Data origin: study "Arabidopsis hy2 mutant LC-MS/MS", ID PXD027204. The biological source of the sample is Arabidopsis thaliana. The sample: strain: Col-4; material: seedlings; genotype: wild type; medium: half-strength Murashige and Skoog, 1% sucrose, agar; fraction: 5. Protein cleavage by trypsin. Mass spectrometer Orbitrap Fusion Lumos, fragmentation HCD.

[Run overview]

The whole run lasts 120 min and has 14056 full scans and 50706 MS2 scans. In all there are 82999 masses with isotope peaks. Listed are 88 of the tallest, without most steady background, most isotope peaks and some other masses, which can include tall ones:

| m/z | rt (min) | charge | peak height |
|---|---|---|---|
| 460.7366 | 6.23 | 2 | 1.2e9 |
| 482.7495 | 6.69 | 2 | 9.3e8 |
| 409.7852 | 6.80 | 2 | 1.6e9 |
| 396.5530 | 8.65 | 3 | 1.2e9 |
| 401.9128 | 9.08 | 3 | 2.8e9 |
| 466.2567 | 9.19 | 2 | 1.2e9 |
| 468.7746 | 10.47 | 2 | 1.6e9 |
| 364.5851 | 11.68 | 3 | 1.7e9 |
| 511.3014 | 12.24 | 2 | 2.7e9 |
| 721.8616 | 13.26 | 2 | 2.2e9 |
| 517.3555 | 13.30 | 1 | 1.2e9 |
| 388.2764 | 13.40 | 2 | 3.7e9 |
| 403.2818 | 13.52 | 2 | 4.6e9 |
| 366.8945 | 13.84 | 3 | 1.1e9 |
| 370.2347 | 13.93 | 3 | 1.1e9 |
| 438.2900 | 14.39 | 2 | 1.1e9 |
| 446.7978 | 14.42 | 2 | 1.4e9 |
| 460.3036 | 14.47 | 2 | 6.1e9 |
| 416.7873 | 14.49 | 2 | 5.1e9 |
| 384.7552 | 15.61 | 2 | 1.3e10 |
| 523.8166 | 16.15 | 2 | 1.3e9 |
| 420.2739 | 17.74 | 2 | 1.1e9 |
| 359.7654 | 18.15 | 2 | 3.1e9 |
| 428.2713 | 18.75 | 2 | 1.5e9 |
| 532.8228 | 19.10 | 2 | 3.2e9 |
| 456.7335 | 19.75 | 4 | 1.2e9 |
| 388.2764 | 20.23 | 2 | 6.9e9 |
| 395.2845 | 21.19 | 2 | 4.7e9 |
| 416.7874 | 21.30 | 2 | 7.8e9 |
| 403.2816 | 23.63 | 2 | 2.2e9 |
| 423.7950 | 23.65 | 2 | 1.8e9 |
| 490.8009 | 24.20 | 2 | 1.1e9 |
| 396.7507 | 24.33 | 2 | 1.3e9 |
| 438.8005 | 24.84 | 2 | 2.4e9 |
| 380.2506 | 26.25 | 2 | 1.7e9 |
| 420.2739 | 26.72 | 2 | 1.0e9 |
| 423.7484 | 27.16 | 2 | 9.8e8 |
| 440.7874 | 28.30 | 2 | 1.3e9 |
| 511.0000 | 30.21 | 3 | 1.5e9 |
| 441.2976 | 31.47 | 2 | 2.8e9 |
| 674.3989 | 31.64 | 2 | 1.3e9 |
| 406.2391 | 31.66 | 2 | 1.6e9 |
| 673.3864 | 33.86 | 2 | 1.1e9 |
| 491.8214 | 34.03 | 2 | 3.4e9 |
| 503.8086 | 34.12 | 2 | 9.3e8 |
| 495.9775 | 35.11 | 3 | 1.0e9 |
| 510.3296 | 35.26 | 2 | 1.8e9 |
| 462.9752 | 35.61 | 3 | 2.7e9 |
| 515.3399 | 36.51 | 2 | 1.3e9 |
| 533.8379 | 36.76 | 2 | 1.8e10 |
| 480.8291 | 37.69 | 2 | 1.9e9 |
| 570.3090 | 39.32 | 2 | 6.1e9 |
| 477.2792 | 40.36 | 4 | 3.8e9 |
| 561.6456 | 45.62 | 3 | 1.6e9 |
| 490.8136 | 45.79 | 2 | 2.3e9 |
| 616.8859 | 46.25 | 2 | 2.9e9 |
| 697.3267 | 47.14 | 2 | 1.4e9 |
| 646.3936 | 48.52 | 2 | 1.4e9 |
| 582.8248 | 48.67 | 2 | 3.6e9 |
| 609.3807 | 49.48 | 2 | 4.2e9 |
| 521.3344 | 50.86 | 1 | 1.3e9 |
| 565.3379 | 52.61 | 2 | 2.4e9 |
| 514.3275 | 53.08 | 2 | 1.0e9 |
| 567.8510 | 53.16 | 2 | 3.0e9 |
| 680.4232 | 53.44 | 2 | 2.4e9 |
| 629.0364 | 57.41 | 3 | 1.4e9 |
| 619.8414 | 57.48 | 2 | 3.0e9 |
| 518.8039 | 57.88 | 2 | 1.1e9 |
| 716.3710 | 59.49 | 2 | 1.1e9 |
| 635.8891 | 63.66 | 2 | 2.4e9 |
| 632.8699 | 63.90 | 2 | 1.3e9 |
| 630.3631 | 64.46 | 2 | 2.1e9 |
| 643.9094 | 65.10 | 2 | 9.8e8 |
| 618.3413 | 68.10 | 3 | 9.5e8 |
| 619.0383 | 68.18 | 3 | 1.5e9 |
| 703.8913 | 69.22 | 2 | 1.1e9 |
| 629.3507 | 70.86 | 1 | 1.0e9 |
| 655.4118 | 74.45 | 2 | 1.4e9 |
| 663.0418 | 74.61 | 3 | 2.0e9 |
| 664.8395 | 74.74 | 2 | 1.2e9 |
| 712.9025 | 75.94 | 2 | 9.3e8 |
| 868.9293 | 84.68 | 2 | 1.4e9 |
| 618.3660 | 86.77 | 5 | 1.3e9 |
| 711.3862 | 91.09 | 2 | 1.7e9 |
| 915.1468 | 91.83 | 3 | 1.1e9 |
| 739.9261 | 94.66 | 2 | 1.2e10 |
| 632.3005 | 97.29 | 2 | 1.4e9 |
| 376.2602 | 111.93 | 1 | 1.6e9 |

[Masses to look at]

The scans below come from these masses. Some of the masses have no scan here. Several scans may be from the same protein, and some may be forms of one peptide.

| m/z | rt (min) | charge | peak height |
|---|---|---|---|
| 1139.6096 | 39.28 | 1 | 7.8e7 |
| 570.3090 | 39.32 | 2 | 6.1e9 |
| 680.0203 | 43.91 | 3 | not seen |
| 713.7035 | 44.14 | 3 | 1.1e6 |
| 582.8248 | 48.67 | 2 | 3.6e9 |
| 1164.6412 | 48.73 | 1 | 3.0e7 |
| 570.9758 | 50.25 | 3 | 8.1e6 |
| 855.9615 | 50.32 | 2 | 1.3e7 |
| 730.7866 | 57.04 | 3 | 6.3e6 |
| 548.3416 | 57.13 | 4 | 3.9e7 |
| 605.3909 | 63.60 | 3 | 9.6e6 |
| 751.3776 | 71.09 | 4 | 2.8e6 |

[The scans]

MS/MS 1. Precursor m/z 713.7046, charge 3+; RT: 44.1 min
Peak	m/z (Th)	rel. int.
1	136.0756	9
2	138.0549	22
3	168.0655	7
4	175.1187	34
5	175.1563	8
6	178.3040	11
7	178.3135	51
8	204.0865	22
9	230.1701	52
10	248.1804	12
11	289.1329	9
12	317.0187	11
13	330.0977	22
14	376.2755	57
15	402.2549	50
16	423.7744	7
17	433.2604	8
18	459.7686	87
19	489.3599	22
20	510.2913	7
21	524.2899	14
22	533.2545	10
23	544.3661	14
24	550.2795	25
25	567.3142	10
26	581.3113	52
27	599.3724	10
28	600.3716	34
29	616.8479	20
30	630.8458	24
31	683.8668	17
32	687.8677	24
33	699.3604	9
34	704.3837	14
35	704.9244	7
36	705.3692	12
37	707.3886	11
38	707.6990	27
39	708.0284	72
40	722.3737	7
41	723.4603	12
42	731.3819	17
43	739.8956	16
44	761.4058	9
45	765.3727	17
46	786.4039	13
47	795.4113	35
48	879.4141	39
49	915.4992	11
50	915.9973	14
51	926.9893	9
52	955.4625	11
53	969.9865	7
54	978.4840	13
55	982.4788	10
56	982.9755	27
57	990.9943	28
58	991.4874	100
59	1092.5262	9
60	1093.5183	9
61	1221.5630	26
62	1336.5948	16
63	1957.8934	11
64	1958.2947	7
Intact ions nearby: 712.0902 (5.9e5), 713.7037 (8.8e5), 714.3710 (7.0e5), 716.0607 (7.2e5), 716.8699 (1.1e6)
Interpretation: (+229.16)-TK(+229.16)DDENVNSQPFMR
Est. probability: 99%
Identified fragments: 175.1187 y1, 230.1701 intact tag, 289.1329 y2-NH3, 402.2549 b3²⁺, 459.7686 b4²⁺, 524.2899 b5²⁺, 533.2545 y4-NH3, 550.2795 y4, 581.3113 b6²⁺, 630.8458 b7²⁺, 687.8677 b8²⁺, 707.6990 prec-H2O³⁺, 708.0284 prec-NH3³⁺, 722.3737 b9-H2O²⁺, 731.3819 b9²⁺, 765.3727 y6, 786.4039 b10-H2O²⁺, 795.4113 b10²⁺, 879.4141 y7, 978.4840 y8, 1092.5262 y9, 1221.5630 y10, 1336.5948 y11

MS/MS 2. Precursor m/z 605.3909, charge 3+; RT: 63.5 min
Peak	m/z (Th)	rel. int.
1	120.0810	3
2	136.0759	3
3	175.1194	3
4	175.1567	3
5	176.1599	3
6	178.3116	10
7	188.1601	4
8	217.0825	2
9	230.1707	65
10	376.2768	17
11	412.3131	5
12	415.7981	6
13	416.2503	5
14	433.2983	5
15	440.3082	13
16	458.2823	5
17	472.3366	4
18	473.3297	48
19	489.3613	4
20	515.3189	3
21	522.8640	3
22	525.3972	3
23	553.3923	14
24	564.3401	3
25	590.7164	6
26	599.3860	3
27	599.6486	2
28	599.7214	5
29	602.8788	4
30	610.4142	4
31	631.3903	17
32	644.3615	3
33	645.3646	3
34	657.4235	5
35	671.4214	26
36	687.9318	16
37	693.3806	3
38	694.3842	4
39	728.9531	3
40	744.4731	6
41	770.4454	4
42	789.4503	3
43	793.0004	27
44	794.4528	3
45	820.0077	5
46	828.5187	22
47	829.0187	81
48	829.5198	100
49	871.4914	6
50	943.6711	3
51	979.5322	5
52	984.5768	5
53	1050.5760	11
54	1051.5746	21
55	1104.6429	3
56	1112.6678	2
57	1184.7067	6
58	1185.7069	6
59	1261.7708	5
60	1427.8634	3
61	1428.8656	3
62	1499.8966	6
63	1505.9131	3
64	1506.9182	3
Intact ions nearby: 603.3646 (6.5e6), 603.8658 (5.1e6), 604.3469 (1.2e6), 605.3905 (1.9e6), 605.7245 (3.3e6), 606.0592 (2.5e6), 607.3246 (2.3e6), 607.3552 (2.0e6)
Interpretation: (+229.16)-PLLGC(+57.02)TIK(+229.16)PK(+229.16)
Est. probability: 99%
Identified fragments: 230.1707 intact tag, 376.2768 y1, 412.3131 a2, 415.7981 y3²⁺, 440.3082 b2, 472.3366 y4²⁺, 473.3297 y2, 522.8640 y5²⁺, 525.3972 a3, 553.3923 b3, 599.3860 prec-H2O³⁺, 599.7214 prec-NH3³⁺, 602.8788 y6²⁺, 610.4142 b4, 631.3903 y7²⁺, 671.4214 b8²⁺, 687.9318 y8²⁺, 744.4731 y9²⁺, 770.4454 b5, 871.4914 b6, 943.6711 y4, 984.5768 b7, 1261.7708 y7

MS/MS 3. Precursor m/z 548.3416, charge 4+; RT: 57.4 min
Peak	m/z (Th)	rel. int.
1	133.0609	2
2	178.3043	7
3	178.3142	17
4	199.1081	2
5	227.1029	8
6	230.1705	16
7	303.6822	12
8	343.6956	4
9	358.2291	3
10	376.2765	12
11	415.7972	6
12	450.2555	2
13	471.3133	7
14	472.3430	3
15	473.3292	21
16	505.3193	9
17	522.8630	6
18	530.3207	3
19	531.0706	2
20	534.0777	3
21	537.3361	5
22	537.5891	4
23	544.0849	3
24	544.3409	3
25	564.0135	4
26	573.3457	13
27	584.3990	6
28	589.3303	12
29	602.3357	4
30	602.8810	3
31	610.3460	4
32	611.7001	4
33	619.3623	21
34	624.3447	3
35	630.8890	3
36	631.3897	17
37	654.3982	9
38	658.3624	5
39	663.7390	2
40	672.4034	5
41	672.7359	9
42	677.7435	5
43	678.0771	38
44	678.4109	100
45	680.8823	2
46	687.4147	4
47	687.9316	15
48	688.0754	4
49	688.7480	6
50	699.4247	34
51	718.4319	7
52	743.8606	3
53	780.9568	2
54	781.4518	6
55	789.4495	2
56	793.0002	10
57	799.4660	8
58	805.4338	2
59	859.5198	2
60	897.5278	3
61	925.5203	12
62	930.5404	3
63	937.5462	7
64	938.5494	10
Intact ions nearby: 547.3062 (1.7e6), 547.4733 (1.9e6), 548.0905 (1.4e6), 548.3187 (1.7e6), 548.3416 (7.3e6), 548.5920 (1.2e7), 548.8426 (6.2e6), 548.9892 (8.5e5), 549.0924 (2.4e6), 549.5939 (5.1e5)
Compared with scan 2, this peptide measures about 376.19 Da heavier. The peaks in common include that scan's y1, y2, y3²⁺, y4²⁺, y5²⁺, y6²⁺, y7²⁺ and y8²⁺. Moved by the same mass, divided by the ion's charge: scan 2's b8²⁺ to 859.5198 (b11²⁺ here).
Interpretation: (+229.16)-YGRPLLGC(+57.02)TIK(+229.16)PK(+229.16)
Est. probability: 99%
Identified fragments: 230.1705 intact tag, 303.6822 b3²⁺, 343.6956 b4-NH3²⁺, 376.2765 y1, 415.7972 y3²⁺, 450.2555 b2, 472.3430 y4²⁺, 473.3292 y2, 522.8630 y5²⁺, 544.0849 prec-NH3⁴⁺, 544.3409 prec-NH3⁴⁺ isotope, 573.3457 b11³⁺, 589.3303 b3-NH3, 602.8810 y6²⁺, 624.3447 b9²⁺, 631.3897 y7²⁺, 680.8823 b10²⁺, 687.9316 y8²⁺, 793.0002 y10²⁺, 799.4660 b5-NH3, 859.5198 b11²⁺

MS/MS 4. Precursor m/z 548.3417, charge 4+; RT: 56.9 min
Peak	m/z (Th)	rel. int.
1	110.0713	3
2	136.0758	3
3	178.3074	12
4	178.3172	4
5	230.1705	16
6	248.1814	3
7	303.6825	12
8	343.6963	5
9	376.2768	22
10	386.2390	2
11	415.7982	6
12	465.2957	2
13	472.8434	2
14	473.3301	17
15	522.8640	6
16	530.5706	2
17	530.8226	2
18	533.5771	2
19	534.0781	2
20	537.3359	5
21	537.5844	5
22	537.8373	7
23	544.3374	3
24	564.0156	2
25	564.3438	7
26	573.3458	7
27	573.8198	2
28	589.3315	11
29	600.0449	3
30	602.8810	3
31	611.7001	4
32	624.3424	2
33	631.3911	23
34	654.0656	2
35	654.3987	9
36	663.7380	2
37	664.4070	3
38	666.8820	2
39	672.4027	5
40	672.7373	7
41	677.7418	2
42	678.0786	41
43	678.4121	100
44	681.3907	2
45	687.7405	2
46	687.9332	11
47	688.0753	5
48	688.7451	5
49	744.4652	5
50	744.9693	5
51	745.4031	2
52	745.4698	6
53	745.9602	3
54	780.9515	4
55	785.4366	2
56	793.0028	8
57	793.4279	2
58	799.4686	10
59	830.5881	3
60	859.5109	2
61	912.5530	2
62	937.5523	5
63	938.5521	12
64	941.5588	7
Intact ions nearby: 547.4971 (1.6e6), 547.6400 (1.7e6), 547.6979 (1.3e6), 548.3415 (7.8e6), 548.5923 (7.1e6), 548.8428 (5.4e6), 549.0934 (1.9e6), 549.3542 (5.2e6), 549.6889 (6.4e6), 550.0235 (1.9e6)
The same precursor as scan 3. Recurring here: that scan's y1, y2, y3²⁺, y5²⁺, y6²⁺, y7²⁺, y8²⁺ and y10²⁺.
Interpretation: (+229.16)-YGRPLLGC(+57.02)TIK(+229.16)PK(+229.16)
Est. probability: 99%
Identified fragments: 136.0758 imm Y, 230.1705 intact tag, 303.6825 b3²⁺, 343.6963 b4-NH3²⁺, 376.2768 y1, 415.7982 y3²⁺, 465.2957 b6²⁺, 473.3301 y2, 522.8640 y5²⁺, 573.3458 b11³⁺, 573.8198 b8²⁺, 589.3315 b3-NH3, 600.0449 y12³⁺, 602.8810 y6²⁺, 624.3424 b9²⁺, 631.3911 y7²⁺, 687.9332 y8²⁺, 793.0028 y10²⁺, 799.4686 b5-NH3, 830.5881 y3, 859.5109 b11²⁺, 912.5530 b6-NH3

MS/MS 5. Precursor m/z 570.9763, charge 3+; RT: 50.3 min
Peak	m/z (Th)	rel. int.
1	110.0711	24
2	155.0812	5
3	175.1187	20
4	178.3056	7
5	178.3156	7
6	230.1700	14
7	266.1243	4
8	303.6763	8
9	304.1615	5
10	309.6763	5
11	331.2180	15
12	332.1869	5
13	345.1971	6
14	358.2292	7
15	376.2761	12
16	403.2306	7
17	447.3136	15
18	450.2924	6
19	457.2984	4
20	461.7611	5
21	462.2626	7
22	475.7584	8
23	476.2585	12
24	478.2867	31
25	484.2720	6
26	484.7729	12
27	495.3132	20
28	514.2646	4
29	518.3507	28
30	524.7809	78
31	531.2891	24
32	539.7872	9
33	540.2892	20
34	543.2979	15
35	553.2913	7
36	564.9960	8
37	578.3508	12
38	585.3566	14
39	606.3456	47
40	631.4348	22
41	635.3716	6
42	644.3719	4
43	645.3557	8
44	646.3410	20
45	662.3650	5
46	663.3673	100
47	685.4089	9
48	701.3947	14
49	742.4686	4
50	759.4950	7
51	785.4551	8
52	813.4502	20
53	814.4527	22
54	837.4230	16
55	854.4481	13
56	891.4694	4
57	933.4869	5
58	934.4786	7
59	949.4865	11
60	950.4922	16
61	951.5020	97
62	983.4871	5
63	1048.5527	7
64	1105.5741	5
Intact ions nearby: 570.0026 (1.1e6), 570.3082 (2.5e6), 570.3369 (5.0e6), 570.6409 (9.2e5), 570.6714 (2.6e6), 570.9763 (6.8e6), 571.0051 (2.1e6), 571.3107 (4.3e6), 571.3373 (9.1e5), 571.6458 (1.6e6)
Interpretation: (+229.16)-TFQGPPH(+15.99)GIQVER
Est. probability: 90%
Identified fragments: 110.0711 imm H, 155.0812 int. GP, 175.1187 y1, 230.1700 intact tag, 304.1615 y2, 331.2180 b1, 403.2306 y3, 450.2924 a2, 476.2585 y8²⁺, 478.2867 b2, 514.2646 y4-NH3, 524.7809 y9²⁺, 531.2891 y4, 553.2913 y10²⁺, 578.3508 a3, 606.3456 b3, 635.3716 a4, 644.3719 y5, 645.3557 b4-H2O, 646.3410 b4-NH3, 663.3673 b4, 701.3947 y6, 837.4230 y7-NH3, 854.4481 y7, 933.4869 y8-H2O, 934.4786 y8-NH3, 951.5020 y8, 1048.5527 y9, 1105.5741 y10

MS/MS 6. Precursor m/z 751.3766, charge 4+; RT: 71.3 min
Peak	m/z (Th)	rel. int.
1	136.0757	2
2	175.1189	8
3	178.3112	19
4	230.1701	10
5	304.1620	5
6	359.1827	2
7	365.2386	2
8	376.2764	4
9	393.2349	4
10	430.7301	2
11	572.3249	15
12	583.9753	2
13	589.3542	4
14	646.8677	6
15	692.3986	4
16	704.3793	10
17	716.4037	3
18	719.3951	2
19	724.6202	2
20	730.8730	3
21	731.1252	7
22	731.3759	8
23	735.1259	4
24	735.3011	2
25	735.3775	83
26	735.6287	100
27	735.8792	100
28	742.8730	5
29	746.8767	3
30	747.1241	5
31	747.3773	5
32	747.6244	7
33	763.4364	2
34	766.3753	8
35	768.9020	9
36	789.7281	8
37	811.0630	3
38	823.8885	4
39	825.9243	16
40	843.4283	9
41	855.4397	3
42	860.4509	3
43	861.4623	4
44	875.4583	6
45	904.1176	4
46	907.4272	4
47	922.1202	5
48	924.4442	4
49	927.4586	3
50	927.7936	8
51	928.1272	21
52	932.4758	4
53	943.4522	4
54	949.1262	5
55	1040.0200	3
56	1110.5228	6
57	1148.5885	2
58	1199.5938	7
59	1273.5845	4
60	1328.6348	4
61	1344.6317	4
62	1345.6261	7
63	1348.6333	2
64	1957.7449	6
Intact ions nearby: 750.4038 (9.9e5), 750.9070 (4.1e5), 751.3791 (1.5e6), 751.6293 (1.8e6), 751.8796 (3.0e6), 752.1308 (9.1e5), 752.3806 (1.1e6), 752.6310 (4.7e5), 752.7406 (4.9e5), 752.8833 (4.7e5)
Interpretation: (+229.16)-GGLDFTK(+229.16)DDENVNSQPFM(+15.99)RW(+15.99)R
Est. probability: 65%
Alternatives: anything else (confidence 35%)
Identified fragments: 175.1189 y1, 230.1701 intact tag, 359.1827 y2-H2O, 572.3249 b4, 589.3542 b7²⁺, 646.8677 b8²⁺, 704.3793 b9²⁺, 719.3951 b5, 735.3775 prec-CH4SO⁴⁺, 735.6287 prec-CH4SO⁴⁺ isotope, 735.8792 prec-CH4SO⁴⁺ 2nd isotope, 746.8767 prec-H2O⁴⁺, 747.1241 prec-NH3⁴⁺, 747.3773 prec-NH3⁴⁺ isotope, 747.6244 prec-NH3⁴⁺ 2nd isotope, 768.9020 b10²⁺, 811.0630 y17³⁺, 825.9243 b11²⁺, 860.4509 y6-CH4SO, 875.4583 b12²⁺, 907.4272 y6-NH3, 924.4442 y6, 932.4758 b13²⁺, 943.4522 b20³⁺, 1040.0200 b15²⁺

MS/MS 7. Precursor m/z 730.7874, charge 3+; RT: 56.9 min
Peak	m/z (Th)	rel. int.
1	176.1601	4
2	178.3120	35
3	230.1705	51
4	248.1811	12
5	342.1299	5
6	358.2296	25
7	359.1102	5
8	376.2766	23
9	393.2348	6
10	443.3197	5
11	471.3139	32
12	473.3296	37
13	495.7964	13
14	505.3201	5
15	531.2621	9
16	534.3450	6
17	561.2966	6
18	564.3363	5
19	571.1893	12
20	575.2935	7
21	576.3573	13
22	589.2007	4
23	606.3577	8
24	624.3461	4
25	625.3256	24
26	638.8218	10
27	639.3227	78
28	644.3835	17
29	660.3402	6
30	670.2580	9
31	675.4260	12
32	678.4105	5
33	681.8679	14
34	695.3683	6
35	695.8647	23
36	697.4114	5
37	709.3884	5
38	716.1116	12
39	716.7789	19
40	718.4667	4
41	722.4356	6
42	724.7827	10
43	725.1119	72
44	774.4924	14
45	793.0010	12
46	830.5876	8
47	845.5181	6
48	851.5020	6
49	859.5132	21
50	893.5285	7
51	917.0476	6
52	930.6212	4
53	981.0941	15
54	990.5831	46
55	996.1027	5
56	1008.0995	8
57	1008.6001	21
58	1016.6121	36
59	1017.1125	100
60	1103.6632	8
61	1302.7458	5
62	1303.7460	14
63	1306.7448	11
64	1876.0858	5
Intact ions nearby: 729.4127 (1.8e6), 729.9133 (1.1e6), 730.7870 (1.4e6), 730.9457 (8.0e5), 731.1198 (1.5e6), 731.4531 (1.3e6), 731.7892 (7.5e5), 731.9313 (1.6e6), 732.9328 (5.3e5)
The same neutral mass as scan 4, in a different charge state and at about the same time. Recurring here: that scan's b9²⁺, b11²⁺, y1, y2, y3 and y10²⁺.
Interpretation: (+229.16)-YGRPLLGC(+57.02)TIK(+229.16)PK(+229.16)
Est. probability: 99%
Identified fragments: 230.1705 intact tag, 376.2766 y1, 393.2348 b1, 473.3296 y2, 606.3577 b3, 624.3461 b9²⁺, 724.7827 prec-H2O³⁺, 725.1119 prec-NH3³⁺, 793.0010 y10²⁺, 830.5876 y3, 859.5132 b11²⁺
Likely also present: (+229.16)-QLPPVYTGK(+229.16) (2+), giving 471.3139 b2, 534.3450 y3, 697.4114 y4, 893.5285 y6, 990.5831 y7, 1103.6632 y8

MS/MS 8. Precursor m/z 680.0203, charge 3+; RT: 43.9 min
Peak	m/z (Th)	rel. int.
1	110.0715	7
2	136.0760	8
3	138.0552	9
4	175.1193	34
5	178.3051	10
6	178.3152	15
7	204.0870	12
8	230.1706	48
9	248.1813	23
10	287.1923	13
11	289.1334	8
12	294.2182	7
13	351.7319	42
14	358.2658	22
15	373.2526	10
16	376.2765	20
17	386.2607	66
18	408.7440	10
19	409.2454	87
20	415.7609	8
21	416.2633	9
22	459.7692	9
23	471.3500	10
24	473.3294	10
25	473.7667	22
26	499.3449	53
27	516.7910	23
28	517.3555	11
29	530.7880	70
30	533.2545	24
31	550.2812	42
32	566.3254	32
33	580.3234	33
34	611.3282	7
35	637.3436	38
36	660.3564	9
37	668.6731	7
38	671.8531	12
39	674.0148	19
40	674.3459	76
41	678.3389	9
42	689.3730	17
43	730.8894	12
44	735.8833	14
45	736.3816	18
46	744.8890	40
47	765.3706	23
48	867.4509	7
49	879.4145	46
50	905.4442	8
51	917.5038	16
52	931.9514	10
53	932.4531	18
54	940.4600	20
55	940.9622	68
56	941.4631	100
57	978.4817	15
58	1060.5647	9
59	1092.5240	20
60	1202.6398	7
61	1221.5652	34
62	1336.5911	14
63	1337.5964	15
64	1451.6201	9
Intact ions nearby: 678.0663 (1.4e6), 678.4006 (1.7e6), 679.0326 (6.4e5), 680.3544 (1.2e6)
Against scan 1, the neutral mass is about 101.05 Da lighter. Shared peaks include that scan's y1, y4, y6, y7, y8, y9, y10 and y11. Shifted by that mass, divided by the ion's charge: that scan's b3²⁺ to 351.7319 (b2²⁺ here), b4²⁺ to 409.2454 (b3²⁺ here), b5²⁺ to 473.7667 (b4²⁺ here), b6²⁺ to 530.7880 (b5²⁺ here), b7²⁺ to 580.3234 (b6²⁺ here).
Interpretation: (+229.16)-K(+229.16)DDENVNSQPFMR
Est. probability: 99%
Identified fragments: 175.1193 y1, 230.1706 intact tag, 289.1334 y2-NH3, 294.2182 b1²⁺, 351.7319 b2²⁺, 409.2454 b3²⁺, 473.7667 b4²⁺, 530.7880 b5²⁺, 533.2545 y4-NH3, 550.2812 y4, 580.3234 b6²⁺, 637.3436 b7²⁺, 671.8531 b8-H2O²⁺, 674.0148 prec-H2O³⁺, 674.3459 prec-NH3³⁺, 678.3389 y5, 735.8833 b9-H2O²⁺, 736.3816 b9-NH3²⁺, 744.8890 b9²⁺, 765.3706 y6, 879.4145 y7, 978.4817 y8, 1060.5647 b5, 1092.5240 y9, 1221.5652 y10, 1336.5911 y11, 1337.5964 y11 isotope, 1451.6201 y12

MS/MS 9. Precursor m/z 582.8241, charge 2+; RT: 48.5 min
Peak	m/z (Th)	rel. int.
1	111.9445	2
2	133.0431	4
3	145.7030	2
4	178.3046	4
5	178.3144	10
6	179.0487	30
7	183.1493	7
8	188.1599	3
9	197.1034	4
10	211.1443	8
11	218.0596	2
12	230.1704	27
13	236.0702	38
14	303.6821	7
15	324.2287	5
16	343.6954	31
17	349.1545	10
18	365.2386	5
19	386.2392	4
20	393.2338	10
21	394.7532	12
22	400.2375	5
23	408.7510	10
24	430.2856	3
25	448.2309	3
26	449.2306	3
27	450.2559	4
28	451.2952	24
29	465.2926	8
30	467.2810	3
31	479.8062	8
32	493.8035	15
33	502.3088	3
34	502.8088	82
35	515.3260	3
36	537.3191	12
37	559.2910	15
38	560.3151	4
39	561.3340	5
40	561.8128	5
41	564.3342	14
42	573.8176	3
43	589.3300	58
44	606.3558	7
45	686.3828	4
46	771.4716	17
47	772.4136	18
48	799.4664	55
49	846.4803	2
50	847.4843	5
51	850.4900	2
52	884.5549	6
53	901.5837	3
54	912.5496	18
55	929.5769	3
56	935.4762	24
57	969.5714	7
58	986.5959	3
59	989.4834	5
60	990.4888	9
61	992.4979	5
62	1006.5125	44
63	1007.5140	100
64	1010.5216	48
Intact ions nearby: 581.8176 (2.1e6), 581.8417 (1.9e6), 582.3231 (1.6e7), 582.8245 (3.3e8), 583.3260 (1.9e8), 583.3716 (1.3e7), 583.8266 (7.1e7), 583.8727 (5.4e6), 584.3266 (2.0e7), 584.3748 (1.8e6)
Interpretation: (+229.16)-YGRPLLGC(+57.02)
Est. probability: 99%
Identified fragments: 133.0431 imm C(cam), 179.0487 y1, 218.0596 y2-H2O, 230.1704 intact tag, 236.0702 y2, 324.2287 int. PLL, 343.6954 b4-NH3²⁺, 349.1545 y3, 365.2386 a1, 393.2338 b1, 400.2375 b5-NH3²⁺, 408.7510 b5²⁺, 450.2559 b2, 465.2926 b6²⁺, 493.8035 b7²⁺, 559.2910 y5, 573.8176 prec-H2O²⁺, 589.3300 b3-NH3, 606.3558 b3, 686.3828 b4-NH3, 772.4136 y7, 799.4664 b5-NH3, 901.5837 a6, 912.5496 b6-NH3, 929.5769 b6, 969.5714 b7-NH3, 986.5959 b7

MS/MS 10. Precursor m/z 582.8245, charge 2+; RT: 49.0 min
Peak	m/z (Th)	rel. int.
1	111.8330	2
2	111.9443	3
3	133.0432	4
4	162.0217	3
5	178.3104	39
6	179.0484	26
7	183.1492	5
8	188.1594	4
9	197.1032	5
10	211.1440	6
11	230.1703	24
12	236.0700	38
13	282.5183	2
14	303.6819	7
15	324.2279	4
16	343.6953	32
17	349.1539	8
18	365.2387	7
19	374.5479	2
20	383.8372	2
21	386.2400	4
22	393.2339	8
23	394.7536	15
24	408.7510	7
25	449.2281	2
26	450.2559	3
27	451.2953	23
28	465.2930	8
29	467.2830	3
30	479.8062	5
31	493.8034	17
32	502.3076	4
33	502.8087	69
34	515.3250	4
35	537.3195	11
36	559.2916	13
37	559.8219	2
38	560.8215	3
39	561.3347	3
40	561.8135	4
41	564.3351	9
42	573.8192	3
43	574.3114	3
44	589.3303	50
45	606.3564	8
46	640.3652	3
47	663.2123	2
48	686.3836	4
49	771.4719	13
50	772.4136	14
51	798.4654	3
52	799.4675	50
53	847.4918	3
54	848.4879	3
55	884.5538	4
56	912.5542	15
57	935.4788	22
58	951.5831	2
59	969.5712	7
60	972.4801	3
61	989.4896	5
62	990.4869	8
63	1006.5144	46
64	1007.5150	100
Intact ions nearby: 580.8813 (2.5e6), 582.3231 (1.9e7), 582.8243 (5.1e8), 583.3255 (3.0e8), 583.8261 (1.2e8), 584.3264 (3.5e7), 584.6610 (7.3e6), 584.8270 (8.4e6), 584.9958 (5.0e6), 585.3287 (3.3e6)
Same precursor as scan 9. The peaks in common include that scan's b5²⁺, b6²⁺, b7²⁺, y1, y2, y3, y5 and y7.
Interpretation: (+229.16)-YGRPLLGC(+57.02)
Est. probability: 99%
Identified fragments: 133.0432 imm C(cam), 179.0484 y1, 230.1703 intact tag, 236.0700 y2, 324.2279 int. PLL, 343.6953 b4-NH3²⁺, 349.1539 y3, 365.2387 a1, 393.2339 b1, 408.7510 b5²⁺, 450.2559 b2, 465.2930 b6²⁺, 493.8034 b7²⁺, 559.2916 y5, 573.8192 prec-H2O²⁺, 574.3114 prec-NH3²⁺, 589.3303 b3-NH3, 606.3564 b3, 686.3836 b4-NH3, 772.4136 y7, 799.4675 b5-NH3, 912.5542 b6-NH3, 969.5712 b7-NH3

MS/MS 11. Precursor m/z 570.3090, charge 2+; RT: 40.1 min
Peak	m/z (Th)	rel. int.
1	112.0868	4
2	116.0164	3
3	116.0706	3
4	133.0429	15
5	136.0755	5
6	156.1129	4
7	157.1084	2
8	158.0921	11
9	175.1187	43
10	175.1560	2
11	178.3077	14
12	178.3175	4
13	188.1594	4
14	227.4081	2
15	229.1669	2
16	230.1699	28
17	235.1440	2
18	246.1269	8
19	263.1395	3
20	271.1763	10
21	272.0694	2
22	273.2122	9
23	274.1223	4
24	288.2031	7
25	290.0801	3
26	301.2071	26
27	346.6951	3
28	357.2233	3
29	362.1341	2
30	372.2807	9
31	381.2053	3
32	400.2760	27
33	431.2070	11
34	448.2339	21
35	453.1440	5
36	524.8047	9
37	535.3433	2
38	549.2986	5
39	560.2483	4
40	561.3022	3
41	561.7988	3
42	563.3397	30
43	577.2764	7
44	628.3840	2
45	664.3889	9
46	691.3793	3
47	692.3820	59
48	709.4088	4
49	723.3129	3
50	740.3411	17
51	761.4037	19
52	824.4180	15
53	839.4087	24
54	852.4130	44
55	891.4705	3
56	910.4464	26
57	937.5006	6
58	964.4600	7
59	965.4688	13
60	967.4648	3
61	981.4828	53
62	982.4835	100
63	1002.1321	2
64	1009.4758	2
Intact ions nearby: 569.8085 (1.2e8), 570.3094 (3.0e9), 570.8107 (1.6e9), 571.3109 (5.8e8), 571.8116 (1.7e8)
Interpretation: (+229.16)-AVYEC(+57.02)LR
Est. probability: 99%
Identified fragments: 112.0868 imm R-NH3, 133.0429 imm C(cam), 136.0755 imm Y, 157.1084 y1-H2O, 158.0921 y1-NH3, 175.1187 y1, 230.1699 intact tag, 235.1440 int. VY-CO, 246.1269 int. C(+57.02)L-CO, 263.1395 int. VY, 271.1763 y2-NH3, 272.0694 int. EC(+57.02)-H2O, 273.2122 a1, 274.1223 int. C(+57.02)L, 288.2031 y2, 290.0801 int. EC(+57.02), 301.2071 b1, 372.2807 a2, 400.2760 b2, 431.2070 y3-NH3, 448.2339 y3, 453.1440 int. YEC(+57.02), 535.3433 a3, 560.2483 y4-NH3, 561.3022 prec-H2O²⁺, 561.7988 prec-NH3²⁺, 563.3397 b3, 577.2764 y4, 664.3889 a4, 692.3820 b4, 723.3129 y5-NH3, 740.3411 y5, 824.4180 a5, 839.4087 y6, 852.4130 b5

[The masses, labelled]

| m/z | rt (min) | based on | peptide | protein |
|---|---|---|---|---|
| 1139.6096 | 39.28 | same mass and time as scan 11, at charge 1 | (+229.16)-AVYEC(+57.02)LR | rbcL (or a close relative) |
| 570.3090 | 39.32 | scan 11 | (+229.16)-AVYEC(+57.02)LR | rbcL (or a close relative) |
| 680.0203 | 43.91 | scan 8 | (+229.16)-K(+229.16)DDENVNSQPFMR | rbcL (or a close relative) |
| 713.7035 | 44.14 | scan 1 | (+229.16)-TK(+229.16)DDENVNSQPFMR | rbcL (or a close relative) |
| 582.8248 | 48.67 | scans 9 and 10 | (+229.16)-YGRPLLGC(+57.02) | rbcL |
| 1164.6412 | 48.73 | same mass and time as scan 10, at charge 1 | (+229.16)-YGRPLLGC(+57.02) | rbcL |
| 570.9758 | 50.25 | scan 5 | (+229.16)-TFQGPPH(+15.99)GIQVER | rbcL |
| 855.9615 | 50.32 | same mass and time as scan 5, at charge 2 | (+229.16)-TFQGPPH(+15.99)GIQVER | rbcL |
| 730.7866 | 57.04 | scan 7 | (+229.16)-YGRPLLGC(+57.02)TIK(+229.16)PK(+229.16) | rbcL |
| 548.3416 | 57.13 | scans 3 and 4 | (+229.16)-YGRPLLGC(+57.02)TIK(+229.16)PK(+229.16) | rbcL |
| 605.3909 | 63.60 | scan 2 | (+229.16)-PLLGC(+57.02)TIK(+229.16)PK(+229.16) | rbcL |
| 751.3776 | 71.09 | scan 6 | (+229.16)-GGLDFTK(+229.16)DDENVNSQPFM(+15.99)RW(+15.99)R (uncertain) | rbcL, if the peptide is right |

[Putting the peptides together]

- Scans 1, 2, 3, 4, 5, 7, 8, 9, 10 and 11: 7 peptides of Ribulose bisphosphate carboxylase large chain (rbcL, O03042). These scans cover residues 147-159, 165-177, 188-194 and 200-213 of its 479 residues. 3 of the peptides could also come from a close relative. Scan 6 may belong here too.